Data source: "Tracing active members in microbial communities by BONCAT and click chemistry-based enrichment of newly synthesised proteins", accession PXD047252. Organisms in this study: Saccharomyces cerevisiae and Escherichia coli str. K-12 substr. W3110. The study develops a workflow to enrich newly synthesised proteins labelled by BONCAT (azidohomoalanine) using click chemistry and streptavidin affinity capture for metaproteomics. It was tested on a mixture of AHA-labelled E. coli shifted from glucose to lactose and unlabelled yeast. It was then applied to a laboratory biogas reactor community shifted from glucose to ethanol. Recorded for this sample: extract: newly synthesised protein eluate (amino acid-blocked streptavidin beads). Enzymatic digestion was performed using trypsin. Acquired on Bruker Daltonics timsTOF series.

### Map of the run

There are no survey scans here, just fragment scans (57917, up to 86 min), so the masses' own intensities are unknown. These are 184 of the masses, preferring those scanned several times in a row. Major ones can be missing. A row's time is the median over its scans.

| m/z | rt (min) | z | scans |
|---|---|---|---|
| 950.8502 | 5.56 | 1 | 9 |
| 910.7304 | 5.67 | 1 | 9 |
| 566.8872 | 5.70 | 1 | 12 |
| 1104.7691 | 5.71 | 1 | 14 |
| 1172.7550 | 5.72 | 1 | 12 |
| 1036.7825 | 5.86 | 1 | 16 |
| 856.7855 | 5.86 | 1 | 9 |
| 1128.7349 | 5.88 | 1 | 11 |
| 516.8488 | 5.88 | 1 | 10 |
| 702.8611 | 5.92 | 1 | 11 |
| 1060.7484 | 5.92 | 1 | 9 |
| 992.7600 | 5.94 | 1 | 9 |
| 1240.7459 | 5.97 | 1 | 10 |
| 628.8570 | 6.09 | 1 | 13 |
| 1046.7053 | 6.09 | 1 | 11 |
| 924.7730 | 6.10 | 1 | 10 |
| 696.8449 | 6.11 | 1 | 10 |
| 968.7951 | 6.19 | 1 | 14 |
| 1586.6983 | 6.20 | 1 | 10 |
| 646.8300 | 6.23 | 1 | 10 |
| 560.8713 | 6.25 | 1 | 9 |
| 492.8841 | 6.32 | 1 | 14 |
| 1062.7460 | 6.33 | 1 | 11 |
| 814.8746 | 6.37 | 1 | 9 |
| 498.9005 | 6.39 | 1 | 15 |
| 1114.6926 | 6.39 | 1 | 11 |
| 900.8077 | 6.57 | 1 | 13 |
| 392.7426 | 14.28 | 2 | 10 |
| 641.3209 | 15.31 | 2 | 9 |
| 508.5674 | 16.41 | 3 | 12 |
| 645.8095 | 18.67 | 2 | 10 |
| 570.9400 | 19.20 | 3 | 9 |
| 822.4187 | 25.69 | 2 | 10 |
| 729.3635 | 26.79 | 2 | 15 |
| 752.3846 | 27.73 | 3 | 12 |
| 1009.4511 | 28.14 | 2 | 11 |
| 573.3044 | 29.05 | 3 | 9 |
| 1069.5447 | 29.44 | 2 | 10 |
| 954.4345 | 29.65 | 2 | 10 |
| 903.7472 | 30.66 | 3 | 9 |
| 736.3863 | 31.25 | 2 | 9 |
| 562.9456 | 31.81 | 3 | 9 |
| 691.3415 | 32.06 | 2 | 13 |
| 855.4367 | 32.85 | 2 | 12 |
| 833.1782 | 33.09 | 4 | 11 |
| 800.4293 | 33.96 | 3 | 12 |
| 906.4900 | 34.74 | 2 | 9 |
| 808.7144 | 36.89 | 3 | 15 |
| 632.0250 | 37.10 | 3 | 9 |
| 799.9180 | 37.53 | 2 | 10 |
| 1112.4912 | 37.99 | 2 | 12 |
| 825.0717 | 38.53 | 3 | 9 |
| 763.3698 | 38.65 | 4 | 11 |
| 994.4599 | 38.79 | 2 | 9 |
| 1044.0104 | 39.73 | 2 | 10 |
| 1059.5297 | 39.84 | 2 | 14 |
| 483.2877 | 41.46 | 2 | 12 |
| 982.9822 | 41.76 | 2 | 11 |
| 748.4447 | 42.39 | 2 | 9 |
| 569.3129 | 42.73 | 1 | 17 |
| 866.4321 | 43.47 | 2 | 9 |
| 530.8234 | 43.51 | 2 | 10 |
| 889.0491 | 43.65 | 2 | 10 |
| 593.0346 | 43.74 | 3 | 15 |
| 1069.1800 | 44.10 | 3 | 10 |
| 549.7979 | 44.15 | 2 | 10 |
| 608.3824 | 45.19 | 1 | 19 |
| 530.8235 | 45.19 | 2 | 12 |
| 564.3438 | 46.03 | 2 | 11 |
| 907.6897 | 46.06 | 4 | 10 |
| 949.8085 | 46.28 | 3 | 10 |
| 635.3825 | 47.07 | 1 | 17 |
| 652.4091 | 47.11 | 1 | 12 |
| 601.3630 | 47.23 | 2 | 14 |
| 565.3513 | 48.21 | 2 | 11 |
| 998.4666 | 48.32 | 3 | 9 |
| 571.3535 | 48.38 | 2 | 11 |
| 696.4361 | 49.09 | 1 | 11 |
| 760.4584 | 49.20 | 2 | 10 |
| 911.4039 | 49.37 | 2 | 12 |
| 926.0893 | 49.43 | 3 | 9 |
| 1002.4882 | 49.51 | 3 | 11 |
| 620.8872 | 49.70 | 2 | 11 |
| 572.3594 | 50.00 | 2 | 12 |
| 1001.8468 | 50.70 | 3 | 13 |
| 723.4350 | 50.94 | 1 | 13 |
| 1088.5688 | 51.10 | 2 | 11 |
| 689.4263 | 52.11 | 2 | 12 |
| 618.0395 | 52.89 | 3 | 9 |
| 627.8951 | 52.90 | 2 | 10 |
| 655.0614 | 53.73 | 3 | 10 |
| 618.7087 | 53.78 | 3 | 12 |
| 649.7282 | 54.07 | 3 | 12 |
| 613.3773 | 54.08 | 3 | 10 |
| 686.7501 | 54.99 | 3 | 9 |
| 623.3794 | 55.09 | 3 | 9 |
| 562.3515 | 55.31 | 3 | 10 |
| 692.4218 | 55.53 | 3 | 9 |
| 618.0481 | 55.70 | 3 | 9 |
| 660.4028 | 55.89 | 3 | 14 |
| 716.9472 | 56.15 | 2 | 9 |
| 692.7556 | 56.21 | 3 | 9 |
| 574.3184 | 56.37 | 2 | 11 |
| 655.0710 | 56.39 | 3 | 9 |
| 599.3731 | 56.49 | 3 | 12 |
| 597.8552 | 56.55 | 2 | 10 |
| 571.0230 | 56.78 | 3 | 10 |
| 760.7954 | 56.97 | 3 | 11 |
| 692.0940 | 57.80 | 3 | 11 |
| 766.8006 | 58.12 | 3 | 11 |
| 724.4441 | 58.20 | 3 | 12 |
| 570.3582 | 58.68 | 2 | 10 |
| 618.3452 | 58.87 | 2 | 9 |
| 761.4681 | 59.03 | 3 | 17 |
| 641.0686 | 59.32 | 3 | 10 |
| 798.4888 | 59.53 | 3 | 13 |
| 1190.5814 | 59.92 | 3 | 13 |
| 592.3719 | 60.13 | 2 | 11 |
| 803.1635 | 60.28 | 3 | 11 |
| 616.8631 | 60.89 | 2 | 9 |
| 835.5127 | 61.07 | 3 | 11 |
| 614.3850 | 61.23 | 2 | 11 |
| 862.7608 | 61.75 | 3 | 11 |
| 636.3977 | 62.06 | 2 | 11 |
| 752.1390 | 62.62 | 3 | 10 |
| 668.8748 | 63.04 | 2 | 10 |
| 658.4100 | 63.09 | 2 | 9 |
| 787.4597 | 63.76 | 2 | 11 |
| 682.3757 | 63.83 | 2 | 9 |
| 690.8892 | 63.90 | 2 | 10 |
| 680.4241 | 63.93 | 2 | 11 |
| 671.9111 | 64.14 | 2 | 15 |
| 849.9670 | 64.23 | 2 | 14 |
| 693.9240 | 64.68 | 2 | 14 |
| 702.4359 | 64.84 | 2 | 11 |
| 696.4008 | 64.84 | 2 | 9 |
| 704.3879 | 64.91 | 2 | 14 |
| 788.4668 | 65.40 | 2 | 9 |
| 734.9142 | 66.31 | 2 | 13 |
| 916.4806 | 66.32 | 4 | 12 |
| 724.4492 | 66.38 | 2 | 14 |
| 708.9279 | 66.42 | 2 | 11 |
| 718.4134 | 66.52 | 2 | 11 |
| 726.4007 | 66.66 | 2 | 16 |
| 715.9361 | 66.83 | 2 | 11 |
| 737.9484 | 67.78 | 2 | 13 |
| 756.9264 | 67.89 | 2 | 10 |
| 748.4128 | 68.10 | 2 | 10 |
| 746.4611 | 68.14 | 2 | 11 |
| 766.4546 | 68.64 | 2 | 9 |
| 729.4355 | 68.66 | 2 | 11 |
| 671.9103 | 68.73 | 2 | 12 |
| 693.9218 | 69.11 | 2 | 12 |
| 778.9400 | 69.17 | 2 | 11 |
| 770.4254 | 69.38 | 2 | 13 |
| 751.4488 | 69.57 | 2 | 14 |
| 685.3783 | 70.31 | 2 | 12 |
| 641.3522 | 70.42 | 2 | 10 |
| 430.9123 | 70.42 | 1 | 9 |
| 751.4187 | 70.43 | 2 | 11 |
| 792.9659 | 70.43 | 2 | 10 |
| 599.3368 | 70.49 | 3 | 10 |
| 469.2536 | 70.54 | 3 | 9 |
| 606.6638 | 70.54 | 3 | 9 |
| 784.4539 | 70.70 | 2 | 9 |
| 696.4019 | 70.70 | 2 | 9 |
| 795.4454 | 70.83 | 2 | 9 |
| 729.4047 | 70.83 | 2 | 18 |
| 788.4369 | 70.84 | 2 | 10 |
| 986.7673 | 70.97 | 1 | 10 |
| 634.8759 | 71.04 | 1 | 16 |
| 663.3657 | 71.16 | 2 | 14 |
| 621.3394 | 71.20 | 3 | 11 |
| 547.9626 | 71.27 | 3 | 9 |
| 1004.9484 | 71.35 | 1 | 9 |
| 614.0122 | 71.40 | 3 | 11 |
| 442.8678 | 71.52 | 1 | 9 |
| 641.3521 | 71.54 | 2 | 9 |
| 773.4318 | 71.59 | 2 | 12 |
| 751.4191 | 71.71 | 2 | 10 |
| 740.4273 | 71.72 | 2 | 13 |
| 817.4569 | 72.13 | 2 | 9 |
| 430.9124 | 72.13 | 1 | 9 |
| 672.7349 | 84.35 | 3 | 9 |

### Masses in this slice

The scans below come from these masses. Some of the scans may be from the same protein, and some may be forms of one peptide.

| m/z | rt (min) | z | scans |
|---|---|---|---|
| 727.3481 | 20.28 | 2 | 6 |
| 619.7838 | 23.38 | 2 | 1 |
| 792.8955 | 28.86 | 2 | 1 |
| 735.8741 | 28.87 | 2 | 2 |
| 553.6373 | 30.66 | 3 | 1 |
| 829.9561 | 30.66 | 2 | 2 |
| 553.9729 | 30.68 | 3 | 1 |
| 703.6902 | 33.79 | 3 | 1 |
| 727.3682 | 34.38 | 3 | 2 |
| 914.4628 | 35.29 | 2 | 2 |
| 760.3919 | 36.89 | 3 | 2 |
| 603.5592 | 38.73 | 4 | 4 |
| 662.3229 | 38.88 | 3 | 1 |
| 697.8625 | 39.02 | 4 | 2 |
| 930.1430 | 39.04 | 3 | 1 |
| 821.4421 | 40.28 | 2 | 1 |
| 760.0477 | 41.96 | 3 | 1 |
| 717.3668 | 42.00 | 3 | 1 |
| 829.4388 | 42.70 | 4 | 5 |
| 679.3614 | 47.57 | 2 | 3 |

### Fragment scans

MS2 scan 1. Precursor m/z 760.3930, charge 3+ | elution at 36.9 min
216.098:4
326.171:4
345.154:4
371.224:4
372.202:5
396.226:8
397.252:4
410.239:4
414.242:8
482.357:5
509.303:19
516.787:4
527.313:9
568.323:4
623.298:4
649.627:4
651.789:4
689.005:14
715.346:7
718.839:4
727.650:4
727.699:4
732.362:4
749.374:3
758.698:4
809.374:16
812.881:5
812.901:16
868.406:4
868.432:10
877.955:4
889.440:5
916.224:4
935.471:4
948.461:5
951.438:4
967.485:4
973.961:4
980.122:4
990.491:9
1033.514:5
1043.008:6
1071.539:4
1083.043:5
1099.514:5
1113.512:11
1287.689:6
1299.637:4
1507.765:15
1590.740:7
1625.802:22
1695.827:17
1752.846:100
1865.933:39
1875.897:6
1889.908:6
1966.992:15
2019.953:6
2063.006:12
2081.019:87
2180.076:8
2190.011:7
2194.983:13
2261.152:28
Possible sequences:
#1 VVNTLGAPIDGKGPLDHDGFSAV	probable
Protein: ATP synthase subunit alpha (atpA, P0ABB2)
Fragment ions:
1299.637  y13
812.901  y16++
1695.827  y17
1752.846  y18
1865.933  y19
1966.992  y20
2081.019  y21
2180.076  y22
414.242  b4
527.313  b5
868.406  y18-NH3++
2063.006  y21-H2O
396.226  b4-H2O
509.303  b5-H2O
216.098  int NT
326.171  int PID

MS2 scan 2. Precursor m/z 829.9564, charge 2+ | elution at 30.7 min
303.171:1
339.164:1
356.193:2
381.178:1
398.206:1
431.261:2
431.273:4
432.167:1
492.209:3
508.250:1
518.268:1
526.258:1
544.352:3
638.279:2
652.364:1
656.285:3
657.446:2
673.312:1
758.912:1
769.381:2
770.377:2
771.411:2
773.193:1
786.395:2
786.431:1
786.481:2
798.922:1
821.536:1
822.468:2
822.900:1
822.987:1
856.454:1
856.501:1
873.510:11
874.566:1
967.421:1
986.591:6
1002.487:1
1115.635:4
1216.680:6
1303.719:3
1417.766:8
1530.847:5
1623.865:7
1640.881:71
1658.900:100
Possible sequences:
#1 QLNSTEISELIKQR	secure
Protein: ATP synthase subunit alpha (atpA, P0ABB2)
Fragment ions:
431.273  y3
544.352  y4
657.446  y5
786.481  y6
873.510  y7
986.591  y8
1115.635  y9
1216.680  y10
1303.719  y11
652.364  y11++
1417.766  y12
1530.847  y13
356.193  b3
673.312  b6
786.395  b7
1002.487  b9
856.501  y7-NH3
339.164  b3-NH3
526.258  b5-H2O
656.285  b6-NH3
769.381  b7-NH3
1658.900  parent

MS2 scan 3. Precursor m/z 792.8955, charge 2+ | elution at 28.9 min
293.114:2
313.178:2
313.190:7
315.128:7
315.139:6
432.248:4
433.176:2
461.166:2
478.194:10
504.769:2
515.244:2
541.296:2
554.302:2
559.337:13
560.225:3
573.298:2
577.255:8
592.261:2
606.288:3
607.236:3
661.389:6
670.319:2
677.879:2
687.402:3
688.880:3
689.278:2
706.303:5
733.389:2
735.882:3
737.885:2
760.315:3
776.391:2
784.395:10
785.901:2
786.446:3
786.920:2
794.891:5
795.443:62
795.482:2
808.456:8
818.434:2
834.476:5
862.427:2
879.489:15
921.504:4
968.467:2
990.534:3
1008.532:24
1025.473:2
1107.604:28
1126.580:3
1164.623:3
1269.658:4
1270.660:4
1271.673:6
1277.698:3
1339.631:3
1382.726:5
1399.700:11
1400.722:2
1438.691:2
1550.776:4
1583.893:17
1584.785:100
Possible sequences:
#1 NAEYVEAFTKGEVK	secure
Protein: ATP synthase subunit alpha (atpA, P0ABB2)
Fragment ions:
432.248  y4
661.389  y6
808.456  y7
879.489  y8
1008.532  y9
504.769  y9++
1107.604  y10
554.302  y10++
1270.660  y11
1399.700  y12
735.882  y13++
315.128  b3
478.194  b4
577.255  b5
706.303  b6
1025.473  b9
1339.631  b12
670.319  b12++
1438.691  b13
990.534  y9-H2O
461.166  b4-NH3
560.225  b5-NH3
689.278  b6-NH3
760.315  b7-NH3
784.395  parent-NH3++
1584.785  parent
1271.673  y11 13C

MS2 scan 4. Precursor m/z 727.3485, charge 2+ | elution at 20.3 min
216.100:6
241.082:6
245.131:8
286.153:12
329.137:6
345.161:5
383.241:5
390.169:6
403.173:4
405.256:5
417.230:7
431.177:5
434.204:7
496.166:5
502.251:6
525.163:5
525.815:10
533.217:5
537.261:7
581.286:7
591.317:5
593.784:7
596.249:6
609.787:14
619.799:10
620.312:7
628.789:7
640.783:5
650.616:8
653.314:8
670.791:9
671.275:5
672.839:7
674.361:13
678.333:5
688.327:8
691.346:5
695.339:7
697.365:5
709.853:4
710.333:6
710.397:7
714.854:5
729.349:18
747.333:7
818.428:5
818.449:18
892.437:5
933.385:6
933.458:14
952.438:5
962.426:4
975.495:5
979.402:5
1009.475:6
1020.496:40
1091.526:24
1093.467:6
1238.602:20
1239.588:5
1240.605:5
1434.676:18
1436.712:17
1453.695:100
Possible sequences:
#1 SQFASDLDDATRK	secure
Protein: ATP synthase subunit alpha (atpA, P0ABB2)
Fragment ions:
818.428  y7
933.458  y8
1020.496  y9
1091.526  y10
1238.602  y11
619.799  y11++
216.100  b2
434.204  b4
979.402  b9
688.327  y6-NH3
537.261  y10-H2O++
345.161  b3-H2O
1453.695  parent
431.177  int SDLD

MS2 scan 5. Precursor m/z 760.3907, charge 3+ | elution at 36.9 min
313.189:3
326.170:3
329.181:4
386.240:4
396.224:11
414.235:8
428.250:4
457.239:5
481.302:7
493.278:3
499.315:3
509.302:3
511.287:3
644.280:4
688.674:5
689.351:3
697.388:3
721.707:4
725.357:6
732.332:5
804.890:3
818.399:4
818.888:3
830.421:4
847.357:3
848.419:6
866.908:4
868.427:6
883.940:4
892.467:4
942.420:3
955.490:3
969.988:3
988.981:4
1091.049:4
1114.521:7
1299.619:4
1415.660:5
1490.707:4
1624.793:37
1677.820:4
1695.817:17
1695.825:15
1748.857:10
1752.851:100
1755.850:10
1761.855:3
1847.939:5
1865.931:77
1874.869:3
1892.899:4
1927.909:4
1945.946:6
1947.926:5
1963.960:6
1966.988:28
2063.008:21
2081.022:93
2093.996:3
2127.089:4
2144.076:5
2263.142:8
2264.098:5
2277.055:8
The same precursor as scan 1 and at about the same time. The peaks in common include that scan's b4, y13, y17, y18, y19, y20 and y21.
Possible sequences:
#1 VVNTLGAPIDGKGPLDHDGFSAV	probable
Protein: ATP synthase subunit alpha (atpA, P0ABB2)
Fragment ions:
732.332  y7
847.357  y8
1114.521  y11
1299.619  y13
1624.793  y16
1695.825  y17
848.419  y17++
1752.851  y18
1865.931  y19
1966.988  y20
2081.022  y21
313.189  b3
414.235  b4
942.420  y9-H2O
1677.820  y17-H2O
868.427  y18-NH3++
1847.939  y19-H2O
2063.008  y21-H2O
396.224  b4-H2O
509.302  b5-H2O
2144.076  b22-H2O
386.240  a4
326.170  int PID
329.181  int NTL
428.250  int VNTL
511.287  int PIDGK

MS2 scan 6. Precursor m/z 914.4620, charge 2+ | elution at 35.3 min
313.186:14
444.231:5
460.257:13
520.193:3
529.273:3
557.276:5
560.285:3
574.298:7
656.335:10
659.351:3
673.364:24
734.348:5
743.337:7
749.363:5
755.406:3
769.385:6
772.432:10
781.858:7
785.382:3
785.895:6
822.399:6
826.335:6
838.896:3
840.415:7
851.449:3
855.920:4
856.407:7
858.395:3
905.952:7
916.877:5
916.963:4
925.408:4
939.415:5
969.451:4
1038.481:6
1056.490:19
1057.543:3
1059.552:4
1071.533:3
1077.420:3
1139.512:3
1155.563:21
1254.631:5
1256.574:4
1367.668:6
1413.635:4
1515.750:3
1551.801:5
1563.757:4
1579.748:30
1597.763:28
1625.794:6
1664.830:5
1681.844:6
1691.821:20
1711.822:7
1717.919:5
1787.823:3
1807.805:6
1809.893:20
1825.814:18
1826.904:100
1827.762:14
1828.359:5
Possible sequences:
#1 IAQFNVVSEAHNEGTIV	secure
Protein: ATP synthase subunit alpha (atpA, P0ABB2)
Fragment ions:
769.385  y7
840.415  y8
969.451  y9
1056.490  y10
1155.563  y11
1254.631  y12
1515.750  y14
822.399  y15++
313.186  b3
460.257  b4
574.298  b5
673.364  b6
772.432  b7
1059.552  b10
1597.763  b15
855.920  b16++
1038.481  y10-H2O
749.363  y14-H2O++
1625.794  y15-H2O
557.276  b5-NH3
656.335  b6-NH3
755.406  b7-NH3
1579.748  b15-H2O
905.952  parent-NH3++

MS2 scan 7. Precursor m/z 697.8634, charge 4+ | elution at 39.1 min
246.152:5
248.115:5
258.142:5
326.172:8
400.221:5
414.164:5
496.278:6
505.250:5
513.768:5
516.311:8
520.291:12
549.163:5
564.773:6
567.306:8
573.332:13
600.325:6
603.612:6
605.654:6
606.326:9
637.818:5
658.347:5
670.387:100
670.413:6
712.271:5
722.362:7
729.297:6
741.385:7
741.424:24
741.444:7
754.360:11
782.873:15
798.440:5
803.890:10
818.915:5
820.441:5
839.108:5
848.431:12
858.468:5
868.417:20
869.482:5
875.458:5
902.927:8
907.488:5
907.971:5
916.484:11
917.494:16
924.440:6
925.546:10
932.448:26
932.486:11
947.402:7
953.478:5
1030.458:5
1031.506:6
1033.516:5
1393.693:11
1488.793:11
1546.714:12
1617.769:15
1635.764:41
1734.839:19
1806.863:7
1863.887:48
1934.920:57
Possible sequences:
#1 GAPIDGKGPLDHDGFSAVEAIAPGVIER	probable
Protein: ATP synthase subunit alpha (atpA, P0ABB2)
Fragment ions:
516.311  y4
573.332  y5
670.387  y6
741.424  y7
925.546  y9
782.873  b16++
1635.764  b17
1734.839  b18
1863.887  b19
932.448  b19++
1934.920  b20
400.221  y3-NH3
875.458  y17-H2O++
1546.714  b16-H2O
1617.769  b17-H2O
326.172  int PID
496.278  int PGVIE

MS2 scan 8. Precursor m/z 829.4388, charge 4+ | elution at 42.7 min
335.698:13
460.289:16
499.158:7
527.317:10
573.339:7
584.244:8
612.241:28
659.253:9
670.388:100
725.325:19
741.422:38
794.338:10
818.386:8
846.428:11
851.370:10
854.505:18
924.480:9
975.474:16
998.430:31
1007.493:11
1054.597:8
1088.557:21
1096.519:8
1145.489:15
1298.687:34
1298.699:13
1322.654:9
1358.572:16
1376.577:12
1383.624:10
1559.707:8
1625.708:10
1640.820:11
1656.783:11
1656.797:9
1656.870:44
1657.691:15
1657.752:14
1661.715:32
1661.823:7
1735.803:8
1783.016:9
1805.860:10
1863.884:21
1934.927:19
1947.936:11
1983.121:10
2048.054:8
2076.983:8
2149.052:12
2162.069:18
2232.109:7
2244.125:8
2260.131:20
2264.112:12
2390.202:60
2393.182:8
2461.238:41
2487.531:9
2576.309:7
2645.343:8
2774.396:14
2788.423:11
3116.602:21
Against scan 7, this peptide measures about 526.30 Da heavier. Recurring here: that scan's y5, y6 and y7. Shifted by that mass: scan 7's b17 to 2162.069 (b22 here), b19 to 2390.202 (b24 here), b20 to 2461.238 (b25 here).
Possible sequences:
#1 VVNTLGAPIDGKGPLDHDGFSAVEAIAPGVIER	probable
Protein: ATP synthase subunit alpha (atpA, P0ABB2)
Fragment ions:
573.339  y5
670.388  y6
335.698  y6++
741.422  y7
854.505  y8
1054.597  y10
2788.423  y28
3116.602  y31
527.317  b5
2162.069  b22
2390.202  b24
2461.238  b25
2645.343  b27
2244.125  b23-NH3

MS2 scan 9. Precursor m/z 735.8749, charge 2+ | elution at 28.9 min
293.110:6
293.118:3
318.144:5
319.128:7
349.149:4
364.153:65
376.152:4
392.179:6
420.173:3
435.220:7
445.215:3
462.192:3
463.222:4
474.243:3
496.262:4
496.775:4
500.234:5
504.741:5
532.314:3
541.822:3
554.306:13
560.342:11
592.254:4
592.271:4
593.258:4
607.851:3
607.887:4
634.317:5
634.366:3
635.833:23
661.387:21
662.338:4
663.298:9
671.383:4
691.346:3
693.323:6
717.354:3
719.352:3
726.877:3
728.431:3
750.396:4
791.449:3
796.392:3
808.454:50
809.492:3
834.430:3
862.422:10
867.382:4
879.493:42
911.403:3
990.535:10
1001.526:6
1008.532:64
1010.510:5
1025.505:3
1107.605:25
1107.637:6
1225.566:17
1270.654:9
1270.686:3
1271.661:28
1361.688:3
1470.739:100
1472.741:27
Against scan 3, this peptide measures about 114.04 Da lighter. Recurring here: that scan's y6, y7, y8, y9, y10, y10++ and y11. Moved by the same mass: scan 3's b4 to 364.153 (b3 here), b5 to 463.222 (b4 here), b6 to 592.254 (b5 here), b12 to 1225.566 (b11 here).
Possible sequences:
#1 AEYVEAFTKGEVK	secure
Protein: ATP synthase subunit alpha (atpA, P0ABB2)
Fragment ions:
560.342  y5
661.387  y6
808.454  y7
879.493  y8
1008.532  y9
1107.605  y10
554.306  y10++
1270.654  y11
635.833  y11++
364.153  b3
463.222  b4
592.254  b5
663.298  b6
911.403  b8
1225.566  b11
990.535  y9-H2O
496.262  y9-NH3++
691.346  y12-H2O++
445.215  b4-H2O
435.220  a4
726.877  parent-H2O++
1470.739  parent
293.110  int EY
392.179  int EYV

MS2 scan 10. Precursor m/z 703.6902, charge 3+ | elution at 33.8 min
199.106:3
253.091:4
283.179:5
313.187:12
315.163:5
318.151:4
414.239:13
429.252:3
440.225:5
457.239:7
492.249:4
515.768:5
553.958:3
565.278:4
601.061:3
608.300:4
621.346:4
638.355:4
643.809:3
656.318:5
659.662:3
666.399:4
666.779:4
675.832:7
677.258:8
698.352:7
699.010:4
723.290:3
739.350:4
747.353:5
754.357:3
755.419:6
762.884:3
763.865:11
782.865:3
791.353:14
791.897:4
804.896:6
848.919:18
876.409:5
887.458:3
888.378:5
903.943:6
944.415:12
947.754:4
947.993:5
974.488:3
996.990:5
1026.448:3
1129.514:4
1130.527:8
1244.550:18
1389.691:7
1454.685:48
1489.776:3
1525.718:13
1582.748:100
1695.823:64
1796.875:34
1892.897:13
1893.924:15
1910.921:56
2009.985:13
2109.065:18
Relative to scan 5, this peptide measures about 170.10 Da lighter. The peaks in common include scan 5's b3 and b4. Shifted by that mass: scan 5's y8 to 677.258 (y6 here), y11 to 944.415 (y9 here), y13 to 1129.514 (y11 here), y16 to 1454.685 (y14 here), y17 to 1525.718 (y15 here).
Possible sequences:
#1 VVNTLGAPIDGKGPLDHDGFS	secure
Protein: ATP synthase subunit alpha (atpA, P0ABB2)
Fragment ions:
677.258  y6
944.415  y9
1129.514  y11
1244.550  y12
1454.685  y14
1525.718  y15
1582.748  y16
1695.823  y17
1796.875  y18
1910.921  y19
2009.985  y20
313.187  b3
414.239  b4
754.357  y15-H2O++
782.865  y16-H2O++
1892.897  y19-H2O
1893.924  y19-NH3
996.990  y20-NH3++
638.355  b7-NH3
2109.065  parent
253.091  int DH
315.163  int VNT

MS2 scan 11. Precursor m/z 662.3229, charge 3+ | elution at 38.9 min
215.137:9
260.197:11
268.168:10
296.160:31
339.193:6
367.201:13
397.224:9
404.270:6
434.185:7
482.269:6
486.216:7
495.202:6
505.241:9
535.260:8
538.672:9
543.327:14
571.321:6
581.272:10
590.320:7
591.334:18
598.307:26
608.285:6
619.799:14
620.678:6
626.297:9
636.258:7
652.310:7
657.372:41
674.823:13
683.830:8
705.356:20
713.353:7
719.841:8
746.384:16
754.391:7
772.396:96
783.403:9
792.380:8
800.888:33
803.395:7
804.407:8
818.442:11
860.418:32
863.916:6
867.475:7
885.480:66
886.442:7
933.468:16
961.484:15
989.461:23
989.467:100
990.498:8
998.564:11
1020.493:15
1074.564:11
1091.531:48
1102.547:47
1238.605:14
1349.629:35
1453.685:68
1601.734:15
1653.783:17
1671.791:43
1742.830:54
Relative to scan 4, this peptide measures about 531.26 Da heavier. The peaks in common include scan 4's y7, y8, y9, y10, y11 and y11++.
Possible sequences:
#1 ELAAFSQFASDLDDATRK	secure
Protein: ATP synthase subunit alpha (atpA, P0ABB2)
Fragment ions:
590.320  y5
705.356  y6
818.442  y7
933.468  y8
1020.493  y9
1091.531  y10
1238.605  y11
619.799  y11++
683.830  y12++
1453.685  y13
800.888  y14++
1671.791  y15
1742.830  y16
1349.629  y12-NH3
674.823  y12-H2O++
792.380  y14-NH3++
1653.783  y15-H2O
296.160  b3-H2O
367.201  b4-H2O
215.137  a2

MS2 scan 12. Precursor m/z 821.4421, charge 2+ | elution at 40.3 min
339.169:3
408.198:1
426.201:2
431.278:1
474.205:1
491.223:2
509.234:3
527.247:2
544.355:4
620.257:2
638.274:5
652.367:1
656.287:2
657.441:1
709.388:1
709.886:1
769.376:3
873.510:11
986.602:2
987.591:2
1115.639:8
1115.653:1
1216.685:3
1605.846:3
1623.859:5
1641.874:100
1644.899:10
Relative to scan 2, the neutral mass is about 17.03 Da lighter. Shared peaks include scan 2's y3, y4, y5, y7, y8, y9, y10 and y11++. Shifted by that mass: that scan's b3 to 339.169, b6 to 656.287, b7 to 769.376.
Possible sequences:
#1 [-17.0265]-QLNSTEISELIKQR	secure
Protein: ATP synthase subunit alpha (atpA, P0ABB2)
Fragment ions:
431.278  y3
544.355  y4
657.441  y5
873.510  y7
986.602  y8
1115.639  y9
1216.685  y10
652.367  y11++
709.388  y12++
339.169  b3
426.201  b4
527.247  b5
656.287  b6
769.376  b7
509.234  b5-H2O
638.274  b6-H2O
1641.874  parent
709.886  y12++ 13C

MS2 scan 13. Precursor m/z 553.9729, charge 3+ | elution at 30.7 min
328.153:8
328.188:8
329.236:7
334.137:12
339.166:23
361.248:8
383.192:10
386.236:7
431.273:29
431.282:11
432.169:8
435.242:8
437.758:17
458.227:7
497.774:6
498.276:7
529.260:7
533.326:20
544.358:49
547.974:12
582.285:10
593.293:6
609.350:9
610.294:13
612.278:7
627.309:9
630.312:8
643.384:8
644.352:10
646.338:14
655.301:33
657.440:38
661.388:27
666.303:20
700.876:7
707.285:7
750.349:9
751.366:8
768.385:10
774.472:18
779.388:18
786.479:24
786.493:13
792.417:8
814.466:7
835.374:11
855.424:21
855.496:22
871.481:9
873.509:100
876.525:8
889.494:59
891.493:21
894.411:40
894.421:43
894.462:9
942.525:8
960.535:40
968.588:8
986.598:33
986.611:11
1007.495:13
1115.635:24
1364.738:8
Possible sequences:
#1 QLNSTEISELIKQR picked at isotope +1	secure
Protein: ATP synthase subunit alpha (atpA, P0ABB2)
Fragment ions:
431.273  y3
544.358  y4
657.440  y5
786.479  y6
873.509  y7
986.598  y8
1115.635  y9
435.242  y11+++
855.496  y7-H2O
968.588  y8-H2O
700.876  y12-NH3++
339.166  b3-NH3
655.301  b6-H2O
768.385  b7-H2O
855.424  b8-H2O
547.974  parent-NH3+++
432.169  int NSTE

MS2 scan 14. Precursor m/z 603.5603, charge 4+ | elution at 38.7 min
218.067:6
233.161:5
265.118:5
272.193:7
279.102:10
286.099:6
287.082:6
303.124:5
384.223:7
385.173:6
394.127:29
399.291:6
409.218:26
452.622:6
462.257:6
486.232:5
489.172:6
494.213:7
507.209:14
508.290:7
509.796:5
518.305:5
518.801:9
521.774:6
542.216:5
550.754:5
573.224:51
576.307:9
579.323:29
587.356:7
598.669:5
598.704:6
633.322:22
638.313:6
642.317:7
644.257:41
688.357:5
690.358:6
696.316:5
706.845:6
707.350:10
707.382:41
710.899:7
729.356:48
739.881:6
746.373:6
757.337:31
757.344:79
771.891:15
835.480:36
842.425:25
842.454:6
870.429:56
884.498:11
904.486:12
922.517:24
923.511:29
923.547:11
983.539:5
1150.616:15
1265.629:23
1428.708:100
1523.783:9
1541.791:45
Possible sequences:
#1 DRGEDALIIYDDLSKQAVAYR	secure
Protein: ATP synthase subunit alpha (atpA, P0ABB2)
Fragment ions:
409.218  y3
508.290  y4
579.323  y5
707.382  y6
835.480  y7
922.517  y8
518.305  y9++
1150.616  y10
1265.629  y11
633.322  y11++
1428.708  y12
1541.791  y13
573.224  b5
644.257  b6
757.344  b7
870.429  b8
746.373  b20+++
690.358  y6-NH3
904.486  y8-H2O
1523.783  y13-H2O
729.356  a7
507.209  int IYDD

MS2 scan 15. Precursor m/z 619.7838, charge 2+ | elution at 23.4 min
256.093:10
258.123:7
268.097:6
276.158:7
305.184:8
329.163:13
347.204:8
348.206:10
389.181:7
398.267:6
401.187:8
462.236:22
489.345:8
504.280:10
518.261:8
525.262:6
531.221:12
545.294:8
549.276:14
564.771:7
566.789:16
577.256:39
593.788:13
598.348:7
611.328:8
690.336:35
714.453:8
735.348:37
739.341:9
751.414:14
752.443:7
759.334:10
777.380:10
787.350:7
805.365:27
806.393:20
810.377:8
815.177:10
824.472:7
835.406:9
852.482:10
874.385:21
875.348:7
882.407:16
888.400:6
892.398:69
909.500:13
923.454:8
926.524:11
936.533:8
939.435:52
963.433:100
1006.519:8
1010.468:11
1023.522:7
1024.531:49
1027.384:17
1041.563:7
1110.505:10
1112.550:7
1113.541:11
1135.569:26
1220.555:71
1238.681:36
Possible sequences:
#1 QFASDLDDATR	secure
Protein: ATP synthase subunit alpha (atpA, P0ABB2)
Fragment ions:
347.204  y3
462.236  y4
577.256  y5
690.336  y6
805.365  y7
892.398  y8
963.433  y9
1110.505  y10
787.350  y7-H2O
874.385  y8-H2O
258.123  b2-H2O
329.163  b3-H2O
531.221  b5-H2O
759.334  b7-H2O
875.348  b8-NH3

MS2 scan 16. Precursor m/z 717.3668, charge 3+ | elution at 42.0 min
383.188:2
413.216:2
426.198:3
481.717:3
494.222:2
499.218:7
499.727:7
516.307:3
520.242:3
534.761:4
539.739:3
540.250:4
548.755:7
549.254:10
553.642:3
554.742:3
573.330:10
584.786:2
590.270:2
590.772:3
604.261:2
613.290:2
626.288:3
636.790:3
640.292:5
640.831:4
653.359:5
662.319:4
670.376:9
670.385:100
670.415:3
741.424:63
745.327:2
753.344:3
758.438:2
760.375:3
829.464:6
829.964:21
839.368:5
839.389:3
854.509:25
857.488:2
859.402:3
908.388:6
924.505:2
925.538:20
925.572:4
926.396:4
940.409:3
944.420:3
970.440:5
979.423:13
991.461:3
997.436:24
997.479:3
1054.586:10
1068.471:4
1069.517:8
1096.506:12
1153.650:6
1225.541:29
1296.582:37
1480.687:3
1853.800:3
Compared with scan 7, the neutral mass is about 638.35 Da lighter. Recurring here: scan 7's y4, y5, y6, y7 and y9. Moved by the same mass: scan 7's b17 to 997.436 (b10 here), b18 to 1096.506 (b11 here), b19 to 1225.541 (b12 here), b20 to 1296.582 (b13 here).
Possible sequences:
#1 GPLDHDGFSAVEAIAPGVIER	secure
Protein: ATP synthase subunit alpha (atpA, P0ABB2)
Fragment ions:
516.307  y4
573.330  y5
670.385  y6
741.424  y7
854.509  y8
925.538  y9
1054.586  y10
1153.650  y11
383.188  b4
520.242  b5
839.368  b8
926.396  b9
997.436  b10
499.218  b10++
1096.506  b11
548.755  b11++
1225.541  b12
1296.582  b13
1480.687  b15
653.359  y6-NH3
908.388  b9-H2O
979.423  b10-H2O
604.261  b12-H2O++

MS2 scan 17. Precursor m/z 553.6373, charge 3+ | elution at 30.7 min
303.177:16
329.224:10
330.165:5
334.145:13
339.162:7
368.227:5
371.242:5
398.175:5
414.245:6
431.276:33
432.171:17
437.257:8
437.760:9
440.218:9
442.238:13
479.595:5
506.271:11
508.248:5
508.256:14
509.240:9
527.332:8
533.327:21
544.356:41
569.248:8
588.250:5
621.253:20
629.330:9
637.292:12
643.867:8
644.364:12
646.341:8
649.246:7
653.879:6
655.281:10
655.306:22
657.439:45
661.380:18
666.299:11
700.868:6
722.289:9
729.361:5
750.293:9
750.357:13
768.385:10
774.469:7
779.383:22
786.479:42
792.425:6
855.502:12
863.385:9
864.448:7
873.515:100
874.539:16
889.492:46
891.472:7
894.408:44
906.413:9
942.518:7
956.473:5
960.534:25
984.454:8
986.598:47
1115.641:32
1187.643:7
Same neutral mass as scan 2, at another charge and at about the same time. Shared peaks include scan 2's y3, y4, y5, y6, y7, y8 and y9.
Possible sequences:
#1 QLNSTEISELIKQR	secure
Protein: ATP synthase subunit alpha (atpA, P0ABB2)
Fragment ions:
303.177  y2
431.276  y3
544.356  y4
657.439  y5
329.224  y5++
786.479  y6
873.515  y7
437.257  y7++
986.598  y8
1115.641  y9
414.245  y3-NH3
527.332  y4-NH3
855.502  y7-H2O
700.868  y12-NH3++
339.162  b3-NH3
655.306  b6-H2O
768.385  b7-H2O
984.454  b9-H2O
330.165  int EIS
432.171  int NSTE
437.760  y7++ 13C
Probably co-isolated: FADLQTALTK/2 at m/z 554.30, with y5 533.327, y7 774.469, y8 889.492, y9 960.534

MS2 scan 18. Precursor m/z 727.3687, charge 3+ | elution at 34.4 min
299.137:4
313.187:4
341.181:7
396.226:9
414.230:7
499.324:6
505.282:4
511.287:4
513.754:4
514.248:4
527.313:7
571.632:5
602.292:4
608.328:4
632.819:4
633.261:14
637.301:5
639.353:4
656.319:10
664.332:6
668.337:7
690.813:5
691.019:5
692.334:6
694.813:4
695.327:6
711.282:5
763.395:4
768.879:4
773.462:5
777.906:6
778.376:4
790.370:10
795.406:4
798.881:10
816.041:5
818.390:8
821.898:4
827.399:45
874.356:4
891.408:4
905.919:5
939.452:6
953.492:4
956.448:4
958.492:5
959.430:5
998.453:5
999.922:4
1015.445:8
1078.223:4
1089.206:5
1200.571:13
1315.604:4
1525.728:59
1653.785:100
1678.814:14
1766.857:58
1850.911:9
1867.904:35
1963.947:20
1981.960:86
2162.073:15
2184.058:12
Relative to scan 10, the neutral mass is about 71.04 Da heavier. The peaks in common include that scan's b3 and b4. Moved by the same mass: scan 10's y9 to 1015.445 (y10 here), y11 to 1200.571 (y12 here), y12 to 1315.604 (y13 here), y14 to 1525.728 (y15 here), y16 to 1653.785 (y17 here).
Possible sequences:
#1 VVNTLGAPIDGKGPLDHDGFSA	probable
Protein: ATP synthase subunit alpha (atpA, P0ABB2)
Fragment ions:
633.261  y6
1015.445  y10
1200.571  y12
1315.604  y13
1525.728  y15
798.881  y16++
1653.785  y17
827.399  y17++
1766.857  y18
1867.904  y19
1981.960  y20
313.187  b3
414.230  b4
527.313  b5
790.370  y16-NH3++
818.390  y17-H2O++
1850.911  y19-NH3
1963.947  y20-H2O
396.226  b4-H2O
499.324  a5
511.287  int PIDGK

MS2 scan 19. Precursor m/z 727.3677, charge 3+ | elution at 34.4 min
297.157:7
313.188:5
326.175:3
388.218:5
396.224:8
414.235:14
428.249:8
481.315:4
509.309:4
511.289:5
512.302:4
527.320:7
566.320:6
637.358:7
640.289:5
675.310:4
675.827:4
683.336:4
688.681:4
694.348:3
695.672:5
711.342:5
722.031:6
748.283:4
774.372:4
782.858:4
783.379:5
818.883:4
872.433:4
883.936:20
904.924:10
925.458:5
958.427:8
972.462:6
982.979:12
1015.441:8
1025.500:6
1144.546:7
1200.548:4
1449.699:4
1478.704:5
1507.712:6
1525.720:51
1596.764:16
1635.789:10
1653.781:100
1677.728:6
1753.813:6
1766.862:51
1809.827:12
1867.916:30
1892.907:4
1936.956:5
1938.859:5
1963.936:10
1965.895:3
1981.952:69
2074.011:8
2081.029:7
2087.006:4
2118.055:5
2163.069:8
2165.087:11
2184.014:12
Same precursor as scan 18 and at about the same time. The peaks in common include that scan's b5, y10, y12, y15, y17, y18, y19 and y20.
Possible sequences:
#1 VVNTLGAPIDGKGPLDHDGFSA	secure
Protein: ATP synthase subunit alpha (atpA, P0ABB2)
Fragment ions:
748.283  y7
958.427  y9
1015.441  y10
1200.548  y12
1525.720  y15
1596.764  y16
1653.781  y17
1766.862  y18
883.936  y18++
1867.916  y19
1981.952  y20
2081.029  y21
694.348  y21+++
313.188  b3
414.235  b4
527.320  b5
1507.712  y15-H2O
1635.789  y17-H2O
818.883  y17-NH3++
925.458  y19-H2O++
1963.936  y20-H2O
982.979  y20-NH3++
396.224  b4-H2O
509.309  b5-H2O
566.320  b6-H2O
637.358  b7-H2O
2074.011  b21-NH3
428.249  int VNTL
511.289  int PIDGK

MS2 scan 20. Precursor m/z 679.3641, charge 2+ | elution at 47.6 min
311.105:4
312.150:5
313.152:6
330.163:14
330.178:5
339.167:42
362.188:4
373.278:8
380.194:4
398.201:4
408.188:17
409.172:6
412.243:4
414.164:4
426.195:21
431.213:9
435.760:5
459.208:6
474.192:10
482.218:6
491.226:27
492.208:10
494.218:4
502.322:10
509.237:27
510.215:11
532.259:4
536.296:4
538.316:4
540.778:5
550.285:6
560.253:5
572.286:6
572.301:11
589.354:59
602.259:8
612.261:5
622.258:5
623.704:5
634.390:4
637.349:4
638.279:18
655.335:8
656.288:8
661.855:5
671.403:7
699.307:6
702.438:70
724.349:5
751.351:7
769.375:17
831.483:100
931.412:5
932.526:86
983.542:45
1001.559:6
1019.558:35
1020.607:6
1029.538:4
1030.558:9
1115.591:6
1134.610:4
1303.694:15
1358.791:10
Relative to scan 12, this peptide measures about 284.16 Da lighter. Shared peaks include that scan's b3, b4, b6 and b7. Moved by the same mass: that scan's y5 to 373.278 (y3 here), y7 to 589.354 (y5 here), y8 to 702.438 (y6 here), y9 to 831.483 (y7 here), y10 to 932.526 (y8 here).
Possible sequences:
#1 [-17.0265]-QLNSTEISELIK	secure
Protein: ATP synthase subunit alpha (atpA, P0ABB2)
Fragment ions:
373.278  y3
502.322  y4
589.354  y5
702.438  y6
831.483  y7
932.526  y8
1019.558  y9
339.167  b3
426.195  b4
656.288  b6
769.375  b7
1001.559  y9-H2O
1115.591  y10-H2O
408.188  b4-H2O
409.172  b4-NH3
509.237  b5-H2O
510.215  b5-NH3
638.279  b6-H2O
751.351  b7-H2O
398.201  a4
330.163  int EIS
431.213  int STEI
459.208  int EISE

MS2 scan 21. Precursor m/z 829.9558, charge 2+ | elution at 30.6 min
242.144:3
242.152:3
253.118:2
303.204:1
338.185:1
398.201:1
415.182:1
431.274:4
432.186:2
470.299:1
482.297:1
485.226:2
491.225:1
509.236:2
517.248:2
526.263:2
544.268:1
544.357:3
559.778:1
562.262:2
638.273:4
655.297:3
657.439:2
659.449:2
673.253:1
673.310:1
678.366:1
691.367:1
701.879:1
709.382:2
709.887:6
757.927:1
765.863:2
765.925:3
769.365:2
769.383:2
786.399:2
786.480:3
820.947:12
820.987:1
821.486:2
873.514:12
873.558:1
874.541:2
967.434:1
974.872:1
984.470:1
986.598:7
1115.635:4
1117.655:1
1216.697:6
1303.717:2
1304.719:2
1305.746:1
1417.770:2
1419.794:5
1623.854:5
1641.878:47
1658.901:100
The same precursor as scan 2 and at about the same time. Shared peaks include scan 2's y5, y6, y7, y8, y9, y10, y11 and y12.
Possible sequences:
#1 QLNSTEISELIKQR	secure
Protein: ATP synthase subunit alpha (atpA, P0ABB2)
Fragment ions:
431.274  y3
544.357  y4
657.439  y5
786.480  y6
873.514  y7
986.598  y8
1115.635  y9
1216.697  y10
1303.717  y11
1417.770  y12
709.382  y12++
765.925  y13++
242.152  b2
544.268  b5
673.310  b6
786.399  b7
338.185  b3-H2O
526.263  b5-H2O
655.297  b6-H2O
769.365  b7-NH3
984.470  b9-H2O
820.947  parent-H2O++
1658.901  parent
1304.719  y11 13C

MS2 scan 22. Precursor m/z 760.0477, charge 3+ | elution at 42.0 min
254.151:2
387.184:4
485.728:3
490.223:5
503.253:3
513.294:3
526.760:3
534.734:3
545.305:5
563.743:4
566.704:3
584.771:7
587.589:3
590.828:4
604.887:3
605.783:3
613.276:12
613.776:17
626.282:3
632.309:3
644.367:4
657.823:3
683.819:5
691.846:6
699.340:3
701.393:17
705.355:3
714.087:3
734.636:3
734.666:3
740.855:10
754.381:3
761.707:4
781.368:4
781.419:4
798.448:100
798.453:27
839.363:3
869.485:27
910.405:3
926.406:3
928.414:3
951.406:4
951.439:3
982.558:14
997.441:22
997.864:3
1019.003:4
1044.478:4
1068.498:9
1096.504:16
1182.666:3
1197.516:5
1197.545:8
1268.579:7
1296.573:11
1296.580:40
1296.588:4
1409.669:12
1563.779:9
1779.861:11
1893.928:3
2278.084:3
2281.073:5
Compared with scan 16, the neutral mass is about 128.04 Da heavier. The peaks in common include that scan's b8, b9, b10, b11 and b13. Moved by the same mass: that scan's y7 to 869.485 (y8 here), y8 to 982.558 (y9 here).
Possible sequences:
#1 GPLDHDGFSAVEAIAPGVIERQ	secure
Protein: ATP synthase subunit alpha (atpA, P0ABB2)
Fragment ions:
545.305  y4
644.367  y5
701.393  y6
798.448  y7
869.485  y8
982.558  y9
839.363  b8
926.406  b9
997.441  b10
1096.504  b11
613.276  b12++
1296.588  b13
1409.669  b14
740.855  b15++
781.419  y7-NH3
490.223  b10-H2O++
754.381  parent-NH3+++
254.151  int PGV
387.184  int SAVE
613.776  b12++ 13C

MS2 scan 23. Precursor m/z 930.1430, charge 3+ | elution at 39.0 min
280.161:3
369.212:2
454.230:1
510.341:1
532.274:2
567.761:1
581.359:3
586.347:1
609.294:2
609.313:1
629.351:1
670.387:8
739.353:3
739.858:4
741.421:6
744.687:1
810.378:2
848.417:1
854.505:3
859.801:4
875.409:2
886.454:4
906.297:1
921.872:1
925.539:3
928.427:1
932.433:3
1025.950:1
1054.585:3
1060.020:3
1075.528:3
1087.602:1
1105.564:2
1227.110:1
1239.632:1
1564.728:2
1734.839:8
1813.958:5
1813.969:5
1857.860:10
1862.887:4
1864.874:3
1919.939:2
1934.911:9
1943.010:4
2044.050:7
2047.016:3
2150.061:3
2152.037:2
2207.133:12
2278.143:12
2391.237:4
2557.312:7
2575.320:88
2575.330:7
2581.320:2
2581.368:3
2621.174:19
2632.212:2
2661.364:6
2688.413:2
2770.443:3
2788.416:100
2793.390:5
The same neutral mass as scan 7, at another charge and at about the same time. Shared peaks include that scan's b18, b19++, b20, y6, y7 and y9.
Possible sequences:
#1 GAPIDGKGPLDHDGFSAVEAIAPGVIER	probable
Protein: ATP synthase subunit alpha (atpA, P0ABB2)
Fragment ions:
670.387  y6
741.421  y7
854.505  y8
925.539  y9
1054.585  y10
2150.061  y21
1075.528  y21++
2278.143  y22
454.230  b5
739.353  b15++
1564.728  b16
1734.839  b18
932.433  b19++
1934.911  b20
1060.020  b22++
2788.416  parent
739.858  b15++ 13C

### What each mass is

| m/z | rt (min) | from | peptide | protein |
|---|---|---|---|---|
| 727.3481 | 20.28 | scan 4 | SQFASDLDDATRK | atpA |
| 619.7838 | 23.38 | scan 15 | QFASDLDDATR | atpA |
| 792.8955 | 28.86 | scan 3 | NAEYVEAFTKGEVK | atpA |
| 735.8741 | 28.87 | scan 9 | AEYVEAFTKGEVK | atpA |
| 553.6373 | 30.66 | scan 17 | QLNSTEISELIKQR | atpA |
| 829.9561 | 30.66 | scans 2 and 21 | QLNSTEISELIKQR | atpA |
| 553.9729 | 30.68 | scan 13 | QLNSTEISELIKQR picked at isotope +1 | atpA |
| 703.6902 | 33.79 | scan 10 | VVNTLGAPIDGKGPLDHDGFS | atpA |
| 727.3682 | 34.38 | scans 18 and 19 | VVNTLGAPIDGKGPLDHDGFSA | atpA |
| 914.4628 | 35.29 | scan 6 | IAQFNVVSEAHNEGTIV | atpA |
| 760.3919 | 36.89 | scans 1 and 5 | VVNTLGAPIDGKGPLDHDGFSAV | atpA |
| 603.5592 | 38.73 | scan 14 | DRGEDALIIYDDLSKQAVAYR | atpA |
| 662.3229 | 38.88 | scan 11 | ELAAFSQFASDLDDATRK | atpA |
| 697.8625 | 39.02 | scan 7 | GAPIDGKGPLDHDGFSAVEAIAPGVIER | atpA |
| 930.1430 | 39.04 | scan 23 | GAPIDGKGPLDHDGFSAVEAIAPGVIER | atpA |
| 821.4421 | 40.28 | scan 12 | [-17.0265]-QLNSTEISELIKQR | atpA |
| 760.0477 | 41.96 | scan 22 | GPLDHDGFSAVEAIAPGVIERQ | atpA |
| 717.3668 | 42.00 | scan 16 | GPLDHDGFSAVEAIAPGVIER | atpA |
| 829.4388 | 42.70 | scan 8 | VVNTLGAPIDGKGPLDHDGFSAVEAIAPGVIER | atpA |
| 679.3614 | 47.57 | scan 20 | [-17.0265]-QLNSTEISELIK | atpA |

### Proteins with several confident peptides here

- Scans 1, 2, 3, 4, 5, 6, 7, 8, 9, 10, 11, 12, 13, 14, 15, 16, 17, 18, 19, 20, 21, 22 and 23: 16 peptides of ATP synthase subunit alpha (atpA, P0ABB2). These scans cover residues 2-32, 107-140, 251-271, 305-318 and 402-419 of its 513 residues.